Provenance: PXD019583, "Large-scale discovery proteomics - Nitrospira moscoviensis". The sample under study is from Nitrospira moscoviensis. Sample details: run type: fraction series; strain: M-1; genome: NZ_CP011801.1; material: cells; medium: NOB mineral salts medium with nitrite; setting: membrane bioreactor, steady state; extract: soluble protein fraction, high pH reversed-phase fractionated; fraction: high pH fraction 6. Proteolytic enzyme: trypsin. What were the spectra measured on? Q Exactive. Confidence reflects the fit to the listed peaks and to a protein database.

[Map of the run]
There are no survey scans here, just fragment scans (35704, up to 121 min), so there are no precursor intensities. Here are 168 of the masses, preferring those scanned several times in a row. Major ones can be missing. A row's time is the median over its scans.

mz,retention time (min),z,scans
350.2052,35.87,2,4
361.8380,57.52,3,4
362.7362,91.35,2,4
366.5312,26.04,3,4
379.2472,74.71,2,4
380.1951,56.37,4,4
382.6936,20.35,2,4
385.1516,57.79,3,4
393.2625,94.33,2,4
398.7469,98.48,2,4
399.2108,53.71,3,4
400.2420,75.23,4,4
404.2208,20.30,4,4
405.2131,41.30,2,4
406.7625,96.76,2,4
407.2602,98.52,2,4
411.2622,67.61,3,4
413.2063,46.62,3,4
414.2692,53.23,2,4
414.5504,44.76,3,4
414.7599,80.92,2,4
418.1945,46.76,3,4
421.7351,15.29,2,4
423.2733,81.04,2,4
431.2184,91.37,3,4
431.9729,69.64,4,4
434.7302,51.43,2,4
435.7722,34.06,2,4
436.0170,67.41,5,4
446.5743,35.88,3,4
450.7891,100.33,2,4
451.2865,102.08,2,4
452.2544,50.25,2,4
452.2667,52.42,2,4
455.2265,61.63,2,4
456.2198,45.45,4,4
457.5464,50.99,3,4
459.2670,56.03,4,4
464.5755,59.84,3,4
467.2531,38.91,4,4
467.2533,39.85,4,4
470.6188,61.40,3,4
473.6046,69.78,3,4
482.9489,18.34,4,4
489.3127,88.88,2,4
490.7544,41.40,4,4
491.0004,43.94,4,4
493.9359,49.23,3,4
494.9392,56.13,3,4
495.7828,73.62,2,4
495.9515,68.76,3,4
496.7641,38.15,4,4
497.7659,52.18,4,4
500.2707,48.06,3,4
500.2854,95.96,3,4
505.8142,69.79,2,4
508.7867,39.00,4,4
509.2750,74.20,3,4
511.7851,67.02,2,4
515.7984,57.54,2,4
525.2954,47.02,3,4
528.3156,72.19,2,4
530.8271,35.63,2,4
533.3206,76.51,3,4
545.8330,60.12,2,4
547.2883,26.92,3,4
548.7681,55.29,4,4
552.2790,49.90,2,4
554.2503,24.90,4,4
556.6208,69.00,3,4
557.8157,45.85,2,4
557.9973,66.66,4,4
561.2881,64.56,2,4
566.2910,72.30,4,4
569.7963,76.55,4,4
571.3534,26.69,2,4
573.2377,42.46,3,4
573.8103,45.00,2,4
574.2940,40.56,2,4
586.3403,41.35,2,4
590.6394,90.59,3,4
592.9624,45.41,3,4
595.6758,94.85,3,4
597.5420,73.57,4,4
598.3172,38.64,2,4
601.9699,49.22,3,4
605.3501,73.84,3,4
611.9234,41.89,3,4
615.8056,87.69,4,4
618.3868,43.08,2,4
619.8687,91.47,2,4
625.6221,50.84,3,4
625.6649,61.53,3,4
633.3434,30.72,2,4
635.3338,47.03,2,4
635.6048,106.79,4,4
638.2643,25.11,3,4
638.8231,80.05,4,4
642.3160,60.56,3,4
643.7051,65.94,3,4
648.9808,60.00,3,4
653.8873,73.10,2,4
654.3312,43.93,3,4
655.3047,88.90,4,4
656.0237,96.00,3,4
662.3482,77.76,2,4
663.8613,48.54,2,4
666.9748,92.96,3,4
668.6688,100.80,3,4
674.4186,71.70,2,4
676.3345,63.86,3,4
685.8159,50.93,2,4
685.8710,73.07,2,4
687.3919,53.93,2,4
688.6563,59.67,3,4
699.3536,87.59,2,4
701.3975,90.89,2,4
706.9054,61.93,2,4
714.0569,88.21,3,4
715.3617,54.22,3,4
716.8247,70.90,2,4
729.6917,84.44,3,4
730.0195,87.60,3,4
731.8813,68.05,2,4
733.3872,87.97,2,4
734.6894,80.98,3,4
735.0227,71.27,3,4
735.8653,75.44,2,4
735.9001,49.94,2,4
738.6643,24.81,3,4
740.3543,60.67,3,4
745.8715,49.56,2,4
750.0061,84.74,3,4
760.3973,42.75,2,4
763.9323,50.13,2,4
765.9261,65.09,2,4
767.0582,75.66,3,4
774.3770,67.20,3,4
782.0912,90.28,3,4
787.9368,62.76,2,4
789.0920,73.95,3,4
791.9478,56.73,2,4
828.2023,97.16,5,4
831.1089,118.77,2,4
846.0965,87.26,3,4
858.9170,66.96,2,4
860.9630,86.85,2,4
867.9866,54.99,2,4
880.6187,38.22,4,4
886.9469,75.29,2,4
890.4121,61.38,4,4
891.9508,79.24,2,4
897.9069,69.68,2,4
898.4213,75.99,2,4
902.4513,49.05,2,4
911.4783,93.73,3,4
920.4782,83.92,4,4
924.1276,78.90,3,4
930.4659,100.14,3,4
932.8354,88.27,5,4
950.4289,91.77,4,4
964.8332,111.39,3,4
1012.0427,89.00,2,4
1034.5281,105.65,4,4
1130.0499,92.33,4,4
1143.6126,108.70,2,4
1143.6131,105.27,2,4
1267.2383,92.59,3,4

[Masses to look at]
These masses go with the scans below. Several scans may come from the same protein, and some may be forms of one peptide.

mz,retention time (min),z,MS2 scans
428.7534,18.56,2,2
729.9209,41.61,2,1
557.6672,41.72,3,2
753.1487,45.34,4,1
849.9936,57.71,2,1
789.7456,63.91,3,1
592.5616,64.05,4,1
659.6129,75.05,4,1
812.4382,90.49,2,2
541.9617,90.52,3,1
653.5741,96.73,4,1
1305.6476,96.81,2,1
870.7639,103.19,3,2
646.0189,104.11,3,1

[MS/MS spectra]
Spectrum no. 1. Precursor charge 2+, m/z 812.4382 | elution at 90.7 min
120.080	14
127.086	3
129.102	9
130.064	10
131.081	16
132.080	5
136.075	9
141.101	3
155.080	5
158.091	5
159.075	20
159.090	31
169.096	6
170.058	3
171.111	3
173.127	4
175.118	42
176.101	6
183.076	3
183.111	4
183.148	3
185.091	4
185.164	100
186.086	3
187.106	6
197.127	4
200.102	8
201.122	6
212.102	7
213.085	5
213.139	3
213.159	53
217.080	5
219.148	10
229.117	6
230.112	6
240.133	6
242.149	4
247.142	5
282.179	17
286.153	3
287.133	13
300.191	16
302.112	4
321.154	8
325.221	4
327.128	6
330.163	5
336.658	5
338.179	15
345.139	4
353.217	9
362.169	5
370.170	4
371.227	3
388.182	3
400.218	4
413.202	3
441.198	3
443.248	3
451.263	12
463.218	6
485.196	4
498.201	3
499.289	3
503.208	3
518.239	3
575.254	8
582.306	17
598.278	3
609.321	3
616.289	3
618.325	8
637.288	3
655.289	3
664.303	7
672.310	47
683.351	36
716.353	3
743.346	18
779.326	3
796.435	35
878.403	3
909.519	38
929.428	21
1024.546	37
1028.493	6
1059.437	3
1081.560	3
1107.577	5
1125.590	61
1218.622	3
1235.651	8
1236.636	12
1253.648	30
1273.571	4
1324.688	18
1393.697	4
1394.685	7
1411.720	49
Annotated peaks: y1+ +R at 175.118; y2+ +Y at 338.179; y3+ +I at 451.263; y4+ +M at 582.306; y5+ +T at 683.351; y6+ +L at 796.435; y7+ +L at 909.519; y8+ +D at 1024.546; y9+ +T at 1125.590; y10+ +Q at 1253.648; y11+ +A at 1324.688; y12+ +S at 1411.720; b2+ +LV at 213.159; b3+ +S at 300.191; b4+ +A at 371.227; b5+ +Q at 499.289; y1-NH3+ at 158.091; y2-NH3+ at 321.154; y9-H2O+ at 1107.577; y10-H2O+ at 1235.651; y10-H2O++ at 618.325; y12-H2O+ at 1393.697; y12-NH3+ at 1394.685; b3-H2O+ at 282.179; b4-H2O+ at 353.217; a2+ at 185.164; int SA-CO at 131.081; int SA at 159.075; int VS-H2O at 169.096; int VS at 187.106; int AQ at 200.102; int DL-CO at 201.122; int QT-H2O at 212.102; int TD at 217.080; int DL at 229.117; int QT at 230.112; int SAQ at 287.133; int QTD-H2O at 327.128; int TDL at 330.163; int QTD at 345.139; int SAQT at 388.182; int TDLL at 443.248; imm(Y) at 136.075
Likeliest peptide: LVSAQTDLLTMIYR
Conf.: very high, 99%

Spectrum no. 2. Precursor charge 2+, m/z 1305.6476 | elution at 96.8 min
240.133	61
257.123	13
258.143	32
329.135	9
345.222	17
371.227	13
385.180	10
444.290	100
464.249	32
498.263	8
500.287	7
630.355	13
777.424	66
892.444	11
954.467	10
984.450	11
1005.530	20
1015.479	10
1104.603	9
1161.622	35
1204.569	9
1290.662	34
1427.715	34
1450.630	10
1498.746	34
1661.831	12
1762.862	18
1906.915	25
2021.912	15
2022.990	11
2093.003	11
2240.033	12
Annotated peaks: y3+ +GLR at 345.222; y4+ +V at 444.290; y6+ +AD at 630.355; y7+ +F at 777.424; y8+ +D at 892.444; y9+ +L at 1005.530; y10+ +V at 1104.603; y11+ +G at 1161.622; y12+ +E at 1290.662; y13+ +H at 1427.715; y14+ +A at 1498.746; y15+ +Y at 1661.831; y16+ +T at 1762.862; y18+ +GS at 1906.915; y19+ +D at 2021.912; y20+ +A at 2093.003; y21+ +F at 2240.033; b3+ +GTV at 258.143; b4+ +I at 371.227; b3-H2O+ at 240.133; b5-H2O+ at 500.287
Likeliest peptide: GTVIFADGSTYAHEGVLDFADVGLR
Conf.: high, 90%

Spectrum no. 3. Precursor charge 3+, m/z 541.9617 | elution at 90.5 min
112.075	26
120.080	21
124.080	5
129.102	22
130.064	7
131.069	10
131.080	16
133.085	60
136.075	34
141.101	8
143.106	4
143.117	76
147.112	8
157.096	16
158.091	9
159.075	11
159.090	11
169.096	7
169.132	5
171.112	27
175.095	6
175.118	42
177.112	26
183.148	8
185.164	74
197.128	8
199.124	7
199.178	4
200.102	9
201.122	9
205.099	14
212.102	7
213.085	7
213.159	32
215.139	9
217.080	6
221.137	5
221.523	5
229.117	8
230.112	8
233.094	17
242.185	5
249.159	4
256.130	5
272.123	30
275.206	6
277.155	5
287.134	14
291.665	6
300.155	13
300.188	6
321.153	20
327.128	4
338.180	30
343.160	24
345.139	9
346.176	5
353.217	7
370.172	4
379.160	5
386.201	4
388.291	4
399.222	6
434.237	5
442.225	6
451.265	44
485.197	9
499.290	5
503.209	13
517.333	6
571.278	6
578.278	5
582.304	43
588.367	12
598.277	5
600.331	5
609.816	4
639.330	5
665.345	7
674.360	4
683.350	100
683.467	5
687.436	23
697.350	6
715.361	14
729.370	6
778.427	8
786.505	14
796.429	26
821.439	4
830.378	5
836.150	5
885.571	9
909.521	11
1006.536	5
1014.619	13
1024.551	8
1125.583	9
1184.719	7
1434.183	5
The same neutral mass as scan 1, at another charge and at about the same time. Recurring here: scan 1's y2+, y3+, y4+, y5+, y6+, y7+, y8+ and y9+.
Annotated peaks: y1+ +R at 175.118; y2+ +Y at 338.180; y3+ +I at 451.265; y4+ +M at 582.304; y5+ +T at 683.350; y6+ +L at 796.429; y7+ +L at 909.521; y8+ +D at 1024.551; y9+ +T at 1125.583; b2+ +LV at 213.159; b3+ +S at 300.188; b5+ +AQ at 499.290; b6+ +T at 600.331; b7+ +D at 715.361; y1-NH3+ at 158.091; y2-NH3+ at 321.153; y3-NH3+ at 434.237; y5-H2O+ at 665.345; y6-H2O+ at 778.427; y8-H2O+ at 1006.536; b4-H2O+ at 353.217; b7-H2O+ at 697.350; a2+ at 185.164; int SAQ at 287.134; int QTD-H2O at 327.128; int QTD at 345.139; int LTM at 346.176; int VSAQ at 386.201; imm(Y) at 136.075
Likeliest peptide: LVSAQTDLLTMIYR
Conf.: very high, 99%

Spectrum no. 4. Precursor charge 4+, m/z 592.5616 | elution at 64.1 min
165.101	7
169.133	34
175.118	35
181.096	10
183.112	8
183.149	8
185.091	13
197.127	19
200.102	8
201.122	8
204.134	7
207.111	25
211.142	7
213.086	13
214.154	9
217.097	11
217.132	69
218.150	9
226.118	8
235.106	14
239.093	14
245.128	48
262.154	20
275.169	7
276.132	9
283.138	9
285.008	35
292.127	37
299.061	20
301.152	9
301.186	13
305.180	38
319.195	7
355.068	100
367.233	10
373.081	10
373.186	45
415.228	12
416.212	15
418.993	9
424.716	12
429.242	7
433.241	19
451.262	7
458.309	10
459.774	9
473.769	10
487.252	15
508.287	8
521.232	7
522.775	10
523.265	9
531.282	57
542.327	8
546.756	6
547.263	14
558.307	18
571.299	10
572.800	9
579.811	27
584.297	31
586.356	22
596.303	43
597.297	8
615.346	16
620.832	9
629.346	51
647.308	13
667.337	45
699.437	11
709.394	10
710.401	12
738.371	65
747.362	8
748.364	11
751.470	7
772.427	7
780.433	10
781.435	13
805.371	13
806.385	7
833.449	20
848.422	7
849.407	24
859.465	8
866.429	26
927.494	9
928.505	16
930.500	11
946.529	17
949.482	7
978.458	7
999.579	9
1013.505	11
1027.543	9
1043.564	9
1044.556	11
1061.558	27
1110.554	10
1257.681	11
Annotated peaks: y2+ +AK at 218.150; y3+ +S at 305.180; y4+ +Q at 433.241; y5+ +Y at 596.303; y6+ +A at 667.337; y7+ +A at 738.371; y8+ +Q at 866.429; y9+ +F at 1013.505; y10+ +P at 1110.554; b3+ +KGD at 301.152; b4+ +K at 429.242; b5+ +L at 542.327; b7+ +YQ at 833.449; b8+ +I at 946.529; b8++ at 473.769; b9+ +D at 1061.558; b9++ at 531.282; b10++ +P at 579.811; b11+ +V at 1257.681; b11++ at 629.346; y2-NH3+ at 201.122; y4-H2O+ at 415.228; y4-NH3+ at 416.212; y8-H2O+ at 848.422; y8-NH3+ at 849.407; y8-H2O++ at 424.716; y10-NH3++ at 547.263; b3-H2O+ at 283.138; b9-NH3++ at 522.775; b10-NH3++ at 571.299; b11-NH3++ at 620.832; int PFQ at 373.186
Likeliest peptide: KGDKLYQIDPVPFQAAYQSAK
Conf.: very high, 99%
Probably co-isolated: RPLNVEAFVYPPDAGK [z=3] - y2+ at 204.134; y3+ at 275.169; y5+ at 487.252; y6+ at 584.297; b6+ at 709.394; y7+ at 747.362; b7+ at 780.433

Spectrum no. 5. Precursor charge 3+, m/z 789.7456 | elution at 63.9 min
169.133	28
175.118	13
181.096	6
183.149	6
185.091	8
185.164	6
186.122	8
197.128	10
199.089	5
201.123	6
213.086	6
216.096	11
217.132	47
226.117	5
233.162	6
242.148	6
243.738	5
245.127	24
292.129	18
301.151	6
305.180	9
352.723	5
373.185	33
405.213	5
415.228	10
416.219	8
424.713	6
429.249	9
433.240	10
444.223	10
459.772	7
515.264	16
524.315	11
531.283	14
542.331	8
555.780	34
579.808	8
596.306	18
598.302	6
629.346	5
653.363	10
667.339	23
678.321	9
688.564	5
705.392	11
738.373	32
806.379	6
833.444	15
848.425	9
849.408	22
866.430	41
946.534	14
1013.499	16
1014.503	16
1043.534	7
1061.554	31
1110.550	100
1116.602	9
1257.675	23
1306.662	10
The same neutral mass as scan 4, in a different charge state and at about the same time. Recurring here: scan 4's y3+, y4+, y5+, y6+, y7+, y8+, y9+ and y10+.
Annotated peaks: y3+ +SAK at 305.180; y4+ +Q at 433.240; y5+ +Y at 596.306; y6+ +A at 667.339; y7+ +A at 738.373; y8+ +Q at 866.430; y9+ +F at 1013.499; y10+ +P at 1110.550; y10++ at 555.780; y12+ +PV at 1306.662; b2+ +KG at 186.122; b3+ +D at 301.151; b4+ +K at 429.249; b5+ +L at 542.331; b6+ +Y at 705.392; b7+ +Q at 833.444; b8+ +I at 946.534; b9+ +D at 1061.554; b9++ at 531.283; b10++ +P at 579.808; b11+ +V at 1257.675; b11++ at 629.346; y2-NH3+ at 201.123; y4-H2O+ at 415.228; y4-NH3+ at 416.219; y8-H2O+ at 848.425; y8-NH3+ at 849.408; y8-H2O++ at 424.713; b5-H2O+ at 524.315; b9-H2O+ at 1043.534; int PV-CO at 169.133; int DP-CO at 185.091; int PV at 197.128; int DP at 213.086; int QS at 216.096; int PF-CO at 217.132; int QI at 242.148; int PF at 245.127; int YQ at 292.129; int PFQ at 373.185; int LYQ at 405.213; int PFQA at 444.223; int PFQAAY at 678.321; y9+ 13C at 1014.503
Likeliest peptide: KGDKLYQIDPVPFQAAYQSAK
Conf.: very high, 99%

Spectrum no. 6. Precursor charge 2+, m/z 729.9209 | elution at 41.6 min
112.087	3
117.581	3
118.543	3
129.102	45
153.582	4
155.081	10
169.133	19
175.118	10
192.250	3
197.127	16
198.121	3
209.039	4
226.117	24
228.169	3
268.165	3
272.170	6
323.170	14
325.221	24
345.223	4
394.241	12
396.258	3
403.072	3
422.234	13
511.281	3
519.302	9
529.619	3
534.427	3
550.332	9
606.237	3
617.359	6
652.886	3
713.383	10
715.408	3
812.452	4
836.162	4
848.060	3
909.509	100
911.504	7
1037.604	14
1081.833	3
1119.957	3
Annotated peaks: y1+ +R at 175.118; y3+ +AV at 345.223; y7+ at 713.383; y8+ +V at 812.452; y9+ +P at 909.509; y10+ +K at 1037.604; y10++ at 519.302; y12++ +PV at 617.359; y13++ +A at 652.886; b2+ +PG at 155.081; b3+ +A at 226.117; b4+ +P at 323.170; b5+ +V at 422.234; b6+ +K at 550.332; a3+ at 198.121; a5+ at 394.241; int PV-CO at 169.133; int PV at 197.127; int VK at 228.169; int APV at 268.165; int PVK at 325.221; int APVK at 396.258; imm(R-NH3) at 112.087
Likeliest peptide: PGAPVKPVPAAEAVR
Conf.: very high, 99%

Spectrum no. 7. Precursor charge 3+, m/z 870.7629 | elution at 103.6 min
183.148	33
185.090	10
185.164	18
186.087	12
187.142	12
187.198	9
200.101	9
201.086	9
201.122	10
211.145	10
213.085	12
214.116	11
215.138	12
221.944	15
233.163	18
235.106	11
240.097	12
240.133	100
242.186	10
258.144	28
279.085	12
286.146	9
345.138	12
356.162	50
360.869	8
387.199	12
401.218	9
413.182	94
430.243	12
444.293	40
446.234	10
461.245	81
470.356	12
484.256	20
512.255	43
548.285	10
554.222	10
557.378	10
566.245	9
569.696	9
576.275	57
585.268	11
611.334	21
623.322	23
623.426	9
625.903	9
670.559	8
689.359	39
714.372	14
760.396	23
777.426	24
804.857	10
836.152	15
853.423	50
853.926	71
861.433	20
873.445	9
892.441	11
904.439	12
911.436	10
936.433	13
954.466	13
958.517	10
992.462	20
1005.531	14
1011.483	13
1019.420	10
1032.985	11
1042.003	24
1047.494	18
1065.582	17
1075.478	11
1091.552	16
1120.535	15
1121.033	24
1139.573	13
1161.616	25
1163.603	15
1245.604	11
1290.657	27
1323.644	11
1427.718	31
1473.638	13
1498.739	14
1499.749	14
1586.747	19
The same neutral mass as scan 2, in a different charge state, but 7 min later. The peaks in common include that scan's y4+, y7+, y8+, y9+, y11+, y12+, y13+ and y14+.
Annotated peaks: y4+ at 444.293; y7+ +FAD at 777.426; y8+ +D at 892.441; y9+ +L at 1005.531; y11+ +GV at 1161.616; y12+ +E at 1290.657; y13+ +H at 1427.718; y13++ at 714.372; y14+ +A at 1498.739; y19++ at 1011.483; y21++ +FA at 1120.535; b3+ +GTV at 258.144; y7-NH3+ at 760.396; y16-NH3++ at 873.445; b3-H2O+ at 240.133; y21++ 13C at 1121.033; y14+ 13C at 1499.749
Likeliest peptide: GTVIFADGSTYAHEGVLDFADVGLR
Conf.: high, 90%

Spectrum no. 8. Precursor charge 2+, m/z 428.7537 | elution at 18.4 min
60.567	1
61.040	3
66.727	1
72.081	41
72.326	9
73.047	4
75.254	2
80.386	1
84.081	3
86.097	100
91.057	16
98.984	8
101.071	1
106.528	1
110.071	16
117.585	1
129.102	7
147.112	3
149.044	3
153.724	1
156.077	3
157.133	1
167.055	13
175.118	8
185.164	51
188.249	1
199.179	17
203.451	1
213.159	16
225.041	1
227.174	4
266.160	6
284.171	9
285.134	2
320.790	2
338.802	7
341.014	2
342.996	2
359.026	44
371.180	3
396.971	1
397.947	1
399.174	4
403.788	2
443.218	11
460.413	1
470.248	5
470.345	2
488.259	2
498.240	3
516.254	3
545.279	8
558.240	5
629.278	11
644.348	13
Annotated peaks: y1+ +K at 147.112; y2+ +H at 284.171; y4+ +GF at 488.259; y5+ +G at 545.279; y6+ +V at 644.348; b2+ +VI at 213.159; y1-H2O+ at 129.102; y2-H2O+ at 266.160; y4-H2O+ at 470.248; a2+ at 185.164; int FH at 285.134; int GGFH at 399.174; imm(V) at 72.081; imm(K-NH3) at 84.081; imm(L/I) at 86.097; imm(H) at 110.071
Likeliest peptide: VIVGGFHK
Conf.: very high, 99%

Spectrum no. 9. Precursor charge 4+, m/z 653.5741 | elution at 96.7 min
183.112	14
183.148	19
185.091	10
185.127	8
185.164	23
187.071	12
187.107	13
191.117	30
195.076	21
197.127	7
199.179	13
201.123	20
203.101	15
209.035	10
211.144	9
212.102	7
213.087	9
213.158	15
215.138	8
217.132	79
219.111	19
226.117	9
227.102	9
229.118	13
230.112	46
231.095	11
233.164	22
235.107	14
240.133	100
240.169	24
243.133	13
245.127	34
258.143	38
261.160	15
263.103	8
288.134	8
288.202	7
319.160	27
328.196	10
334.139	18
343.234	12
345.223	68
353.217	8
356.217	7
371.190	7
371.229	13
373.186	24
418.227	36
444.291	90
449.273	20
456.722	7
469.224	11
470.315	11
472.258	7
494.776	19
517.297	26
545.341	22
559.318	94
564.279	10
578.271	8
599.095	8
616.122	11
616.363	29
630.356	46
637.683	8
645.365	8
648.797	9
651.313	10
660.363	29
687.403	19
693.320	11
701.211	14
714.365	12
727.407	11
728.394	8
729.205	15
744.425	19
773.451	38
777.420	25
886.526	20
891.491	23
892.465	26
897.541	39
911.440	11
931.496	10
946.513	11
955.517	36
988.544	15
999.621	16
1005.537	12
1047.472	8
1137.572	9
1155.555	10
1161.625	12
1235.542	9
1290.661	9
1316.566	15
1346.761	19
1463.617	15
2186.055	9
Annotated peaks: y2+ +LR at 288.202; y3+ +G at 345.223; y4+ +V at 444.291; y5+ +D at 559.318; y6+ +A at 630.356; y7+ +F at 777.420; y9+ +LD at 1005.537; y11+ +GV at 1161.625; y12+ +E at 1290.661; y13++ +H at 714.365; b3+ +GTV at 258.143; b4+ +I at 371.229; y3-NH3+ at 328.196; b3-H2O+ at 240.133; b4-H2O+ at 353.217; a4+ at 343.234; int FAD at 334.139
Likeliest peptide: GTVIFADGSTYAHEGVLDFADVGLR picked at isotope +1
Conf.: very high, 99%

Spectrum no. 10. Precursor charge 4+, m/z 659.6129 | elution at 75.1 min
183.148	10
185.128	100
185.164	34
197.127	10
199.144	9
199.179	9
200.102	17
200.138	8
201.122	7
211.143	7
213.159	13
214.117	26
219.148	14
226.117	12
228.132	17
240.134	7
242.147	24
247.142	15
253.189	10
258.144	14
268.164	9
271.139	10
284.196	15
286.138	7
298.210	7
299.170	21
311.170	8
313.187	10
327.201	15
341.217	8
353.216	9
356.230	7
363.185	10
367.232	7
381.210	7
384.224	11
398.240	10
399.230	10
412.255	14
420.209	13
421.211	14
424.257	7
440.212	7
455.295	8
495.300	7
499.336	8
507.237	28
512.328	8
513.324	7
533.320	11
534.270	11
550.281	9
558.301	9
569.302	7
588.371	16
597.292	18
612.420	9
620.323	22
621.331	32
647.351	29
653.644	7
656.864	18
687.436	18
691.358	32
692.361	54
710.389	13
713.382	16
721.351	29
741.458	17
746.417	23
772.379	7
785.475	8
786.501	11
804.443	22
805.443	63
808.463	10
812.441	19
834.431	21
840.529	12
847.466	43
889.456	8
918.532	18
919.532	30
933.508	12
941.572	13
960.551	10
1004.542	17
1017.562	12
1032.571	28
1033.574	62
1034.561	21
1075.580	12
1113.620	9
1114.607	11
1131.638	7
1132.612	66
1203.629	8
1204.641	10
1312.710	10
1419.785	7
Annotated peaks: y4+ at 499.336; y5+ +I at 612.420; y6+ +E at 741.458; y7+ +V at 840.529; y8+ +T at 941.572; y10+ +GD at 1113.620; y13+ +AGA at 1312.710; y13++ at 656.864; b3+ +AVQ at 299.170; b11+ at 1075.580; y7-NH3++ at 412.255; b7-H2O+ at 691.358; b12-H2O+ at 1204.641; b7-H2O+ 13C at 692.361
Likeliest peptide: AVQQGPQGPIVFVAGAGDTVEIRPVK picked at isotope +2
Conf.: high, 90%

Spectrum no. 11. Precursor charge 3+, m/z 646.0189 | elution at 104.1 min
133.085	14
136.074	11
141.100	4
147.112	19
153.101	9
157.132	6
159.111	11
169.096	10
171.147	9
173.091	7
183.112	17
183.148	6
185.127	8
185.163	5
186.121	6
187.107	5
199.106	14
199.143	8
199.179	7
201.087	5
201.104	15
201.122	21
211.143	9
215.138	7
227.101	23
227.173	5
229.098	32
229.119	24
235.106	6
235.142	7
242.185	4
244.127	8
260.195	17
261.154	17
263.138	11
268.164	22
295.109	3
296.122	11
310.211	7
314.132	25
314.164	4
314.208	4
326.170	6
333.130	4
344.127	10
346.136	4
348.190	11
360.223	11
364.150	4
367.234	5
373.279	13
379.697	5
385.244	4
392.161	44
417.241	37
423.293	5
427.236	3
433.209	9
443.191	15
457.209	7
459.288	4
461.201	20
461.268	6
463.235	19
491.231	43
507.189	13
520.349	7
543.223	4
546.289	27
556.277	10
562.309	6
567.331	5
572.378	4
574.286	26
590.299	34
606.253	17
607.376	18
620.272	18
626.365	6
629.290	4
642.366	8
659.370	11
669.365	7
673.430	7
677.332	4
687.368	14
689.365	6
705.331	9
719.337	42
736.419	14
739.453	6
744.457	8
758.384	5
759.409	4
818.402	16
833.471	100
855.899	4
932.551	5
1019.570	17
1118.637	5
Annotated peaks: y1+ +K at 147.112; y2+ +L at 260.195; y3+ +L at 373.279; y4+ +F at 520.349; y5+ +S at 607.376; y6+ +E at 736.419; y7+ +P at 833.471; y7++ at 417.241; y8+ +V at 932.551; y9+ +S at 1019.570; y10+ +V at 1118.637; b2+ +ID at 229.119; b3+ +P at 326.170; b4+ +M at 457.209; b5+ +Y at 620.272; b6+ +V at 719.337; b7+ +V at 818.402; y2-H2O+ at 242.185; a2+ at 201.122; int PES-H2O at 296.122; int PES at 314.132; int DPM at 344.127; int ESF-H2O at 346.136; int SFL at 348.190; int ESF at 364.150; int VVVS at 385.244; int PMY at 392.161; int PESF at 461.201; int PMYV at 491.231; int DPMY at 507.189; int PESFL at 574.286; int PMYVV at 590.299; int PESFLL at 687.368; int PMYVVV at 689.365; imm(Y) at 136.074
Likeliest peptide: IDPMYVVVSVPESFLLK
Conf.: very high, 99%

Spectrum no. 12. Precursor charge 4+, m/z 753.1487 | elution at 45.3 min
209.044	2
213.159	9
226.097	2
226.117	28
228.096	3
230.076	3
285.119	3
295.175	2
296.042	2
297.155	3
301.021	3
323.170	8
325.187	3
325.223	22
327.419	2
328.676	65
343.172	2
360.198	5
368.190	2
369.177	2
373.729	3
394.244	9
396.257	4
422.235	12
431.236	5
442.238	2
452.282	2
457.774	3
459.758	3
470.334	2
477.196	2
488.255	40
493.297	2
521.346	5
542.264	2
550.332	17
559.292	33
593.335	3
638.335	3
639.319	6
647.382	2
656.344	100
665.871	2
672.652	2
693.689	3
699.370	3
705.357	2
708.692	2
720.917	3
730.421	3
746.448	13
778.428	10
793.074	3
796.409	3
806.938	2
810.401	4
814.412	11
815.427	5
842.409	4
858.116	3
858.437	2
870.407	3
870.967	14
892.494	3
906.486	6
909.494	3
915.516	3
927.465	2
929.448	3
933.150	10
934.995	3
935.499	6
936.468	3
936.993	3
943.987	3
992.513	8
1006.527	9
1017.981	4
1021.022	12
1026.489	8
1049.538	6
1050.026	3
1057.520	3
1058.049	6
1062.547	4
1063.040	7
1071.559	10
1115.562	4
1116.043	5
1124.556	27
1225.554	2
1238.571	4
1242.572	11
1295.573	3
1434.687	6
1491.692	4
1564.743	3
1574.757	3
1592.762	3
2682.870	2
Annotated peaks: y3+ +ANR at 360.198; y4+ +A at 431.236; y5+ +G at 488.255; y6+ +A at 559.292; y7+ +P at 656.344; y7++ at 328.676; y9+ +GT at 814.412; y10+ +D at 929.448; y14+ at 1242.572; y18++ at 842.409; y22++ at 1026.489; y24++ +PV at 1124.556; y27+++ +PVK at 858.116; y30+++ +PGA at 933.150; b2+ +LV at 213.159; y3-NH3+ at 343.172; y6-NH3+ at 542.264; y7-NH3+ at 639.319; y9-H2O+ at 796.409; y14-NH3+ at 1225.554; y22-NH3++ at 1017.981; y24-H2O++ at 1115.562; y24-NH3++ at 1116.043; int PGA at 226.117; int GDG at 230.076; int PAGA at 297.155; int PGAP at 323.170; int VPGA at 325.187; int PVK at 325.223; int PAGAA at 368.190; int PAAE at 369.177; int APVK at 396.257; int PGAPV at 422.235; int AVRN[Deamidated] at 442.238; int PVKPV at 521.346; int PGAPVK at 550.332
Likeliest peptide: LVPGAPVKPVPAAEAVRN[Deamidated]GQAGDGTPAGAANR
Conf.: high, 85%

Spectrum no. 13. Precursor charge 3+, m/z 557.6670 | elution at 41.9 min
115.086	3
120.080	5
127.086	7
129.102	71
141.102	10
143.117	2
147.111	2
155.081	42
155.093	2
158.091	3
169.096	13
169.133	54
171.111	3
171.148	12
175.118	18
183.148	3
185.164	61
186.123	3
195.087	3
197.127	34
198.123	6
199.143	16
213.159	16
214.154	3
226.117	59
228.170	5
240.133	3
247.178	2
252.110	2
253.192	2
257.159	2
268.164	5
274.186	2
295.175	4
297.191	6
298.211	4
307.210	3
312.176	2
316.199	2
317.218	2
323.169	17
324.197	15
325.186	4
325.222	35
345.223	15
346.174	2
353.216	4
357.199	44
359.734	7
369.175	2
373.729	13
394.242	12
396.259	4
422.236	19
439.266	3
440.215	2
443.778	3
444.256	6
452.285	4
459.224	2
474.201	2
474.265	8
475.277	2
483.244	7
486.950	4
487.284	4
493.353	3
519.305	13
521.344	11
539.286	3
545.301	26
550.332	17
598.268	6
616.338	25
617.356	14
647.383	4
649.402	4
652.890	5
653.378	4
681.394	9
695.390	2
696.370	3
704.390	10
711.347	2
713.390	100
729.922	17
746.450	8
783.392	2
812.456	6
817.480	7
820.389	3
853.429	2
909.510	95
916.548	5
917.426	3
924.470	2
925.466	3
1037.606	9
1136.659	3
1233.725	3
Against scan 6, this peptide measures about 212.15 Da heavier. The peaks in common include scan 6's y1+, y3+, y7+, y8+, y9+, y10+, y10++ and y13++.
Annotated peaks: y1+ +R at 175.118; y2+ +V at 274.186; y3+ +A at 345.223; y4+ +E at 474.265; y5+ +A at 545.301; y6+ +A at 616.338; y7+ +P at 713.390; y7++ at 357.199; y8+ +V at 812.456; y9+ +P at 909.510; y10+ +K at 1037.606; y10++ at 519.305; y12+ +PV at 1233.725; y13++ +A at 652.890; y14++ +G at 681.394; y15++ +P at 729.922; y15+++ at 486.950; b2+ +LV at 213.159; y1-NH3+ at 158.091; y2-NH3+ at 257.159; y7-NH3+ at 696.370; a2+ at 185.164; int PG-CO at 127.086; int AP-CO at 141.102; int AV-CO at 143.117; int PG at 155.081; int AP at 169.096; int VP-CO at 169.133; int AV at 171.111; int VP at 197.127; int PGA at 226.117; int VK at 228.170; int PAA at 240.133; int APV at 268.164; int PGAP at 323.169; int VPGA at 325.186; int PVK at 325.222; int PAAE at 369.175; int APVK at 396.259; int PGAPV at 422.236; int PAAEA at 440.215; int PVKPV at 521.344; int PGAPVK at 550.332; y15+++ 13C at 487.284
Likeliest peptide: LVPGAPVKPVPAAEAVR
Conf.: very high, 99%

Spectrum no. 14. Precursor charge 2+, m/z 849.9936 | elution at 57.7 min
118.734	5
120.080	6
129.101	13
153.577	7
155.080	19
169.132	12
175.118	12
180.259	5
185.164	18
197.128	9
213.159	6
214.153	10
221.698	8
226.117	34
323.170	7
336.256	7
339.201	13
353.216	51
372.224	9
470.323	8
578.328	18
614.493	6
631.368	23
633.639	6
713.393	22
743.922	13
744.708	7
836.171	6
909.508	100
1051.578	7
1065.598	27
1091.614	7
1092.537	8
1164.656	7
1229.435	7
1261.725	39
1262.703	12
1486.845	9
Annotated peaks: y1+ +R at 175.118; y7+ at 713.393; y9+ +PV at 909.508; y10+ +K[Formyl] at 1065.598; y11+ +V at 1164.656; y12+ +P at 1261.725; y12++ at 631.368; y15+ +PGA at 1486.845; y15++ at 743.922; b2+ +LV at 213.159; a2+ at 185.164; int PG at 155.080; int VP-CO at 169.132; int VP at 197.128; int PGA at 226.117; int PGAP at 323.170; int VPAA at 339.201; int PVK[Formyl] at 353.216; int PGAPVK[Formyl] at 578.328
Likeliest peptide: LVPGAPVK[Formyl]PVPAAEAVR
Conf.: low, 40%

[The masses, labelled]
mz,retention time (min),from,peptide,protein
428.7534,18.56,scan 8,VIVGGFHK,"RND efflux system, membrane fusion protein (A0A0K2G6A9)"
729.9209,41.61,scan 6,PGAPVKPVPAAEAVR,"RND efflux system, membrane fusion protein (A0A0K2G6A9)"
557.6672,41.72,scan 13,LVPGAPVKPVPAAEAVR,"RND efflux system, membrane fusion protein (A0A0K2G6A9)"
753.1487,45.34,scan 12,LVPGAPVKPVPAAEAVRN[Deamidated]GQAGDGTPAGAANR,"RND efflux system, membrane fusion protein (A0A0K2G6A9)"
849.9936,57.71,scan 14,LVPGAPVK[Formyl]PVPAAEAVR (only a guess),"RND efflux system, membrane fusion protein (A0A0K2G6A9), if the peptide is right"
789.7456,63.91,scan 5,KGDKLYQIDPVPFQAAYQSAK,"RND efflux system, membrane fusion protein (A0A0K2G6A9)"
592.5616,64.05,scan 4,KGDKLYQIDPVPFQAAYQSAK,"RND efflux system, membrane fusion protein (A0A0K2G6A9)"
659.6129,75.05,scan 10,AVQQGPQGPIVFVAGAGDTVEIRPVK picked at isotope +2,"RND efflux system, membrane fusion protein (A0A0K2G6A9)"
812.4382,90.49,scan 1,LVSAQTDLLTMIYR,"RND efflux system, membrane fusion protein (A0A0K2G6A9)"
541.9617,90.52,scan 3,LVSAQTDLLTMIYR,"RND efflux system, membrane fusion protein (A0A0K2G6A9)"
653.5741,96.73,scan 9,GTVIFADGSTYAHEGVLDFADVGLR picked at isotope +1,"RND efflux system, membrane fusion protein (A0A0K2G6A9)"
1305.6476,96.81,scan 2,GTVIFADGSTYAHEGVLDFADVGLR,"RND efflux system, membrane fusion protein (A0A0K2G6A9)"
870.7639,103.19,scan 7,GTVIFADGSTYAHEGVLDFADVGLR,"RND efflux system, membrane fusion protein (A0A0K2G6A9)"
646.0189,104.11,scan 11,IDPMYVVVSVPESFLLK,"RND efflux system, membrane fusion protein (A0A0K2G6A9)"

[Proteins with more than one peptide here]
- Scans 1, 2, 3, 4, 5, 6, 7, 8, 9, 10, 11, 12 and 13: 9 peptides of RND efflux system, membrane fusion protein (NITMOv2_0024, A0A0K2G6A9). These scans cover residues 94-114, 199-229, 249-273, 317-342 and 363-402 of its 415 residues. Scan 14 may belong here too.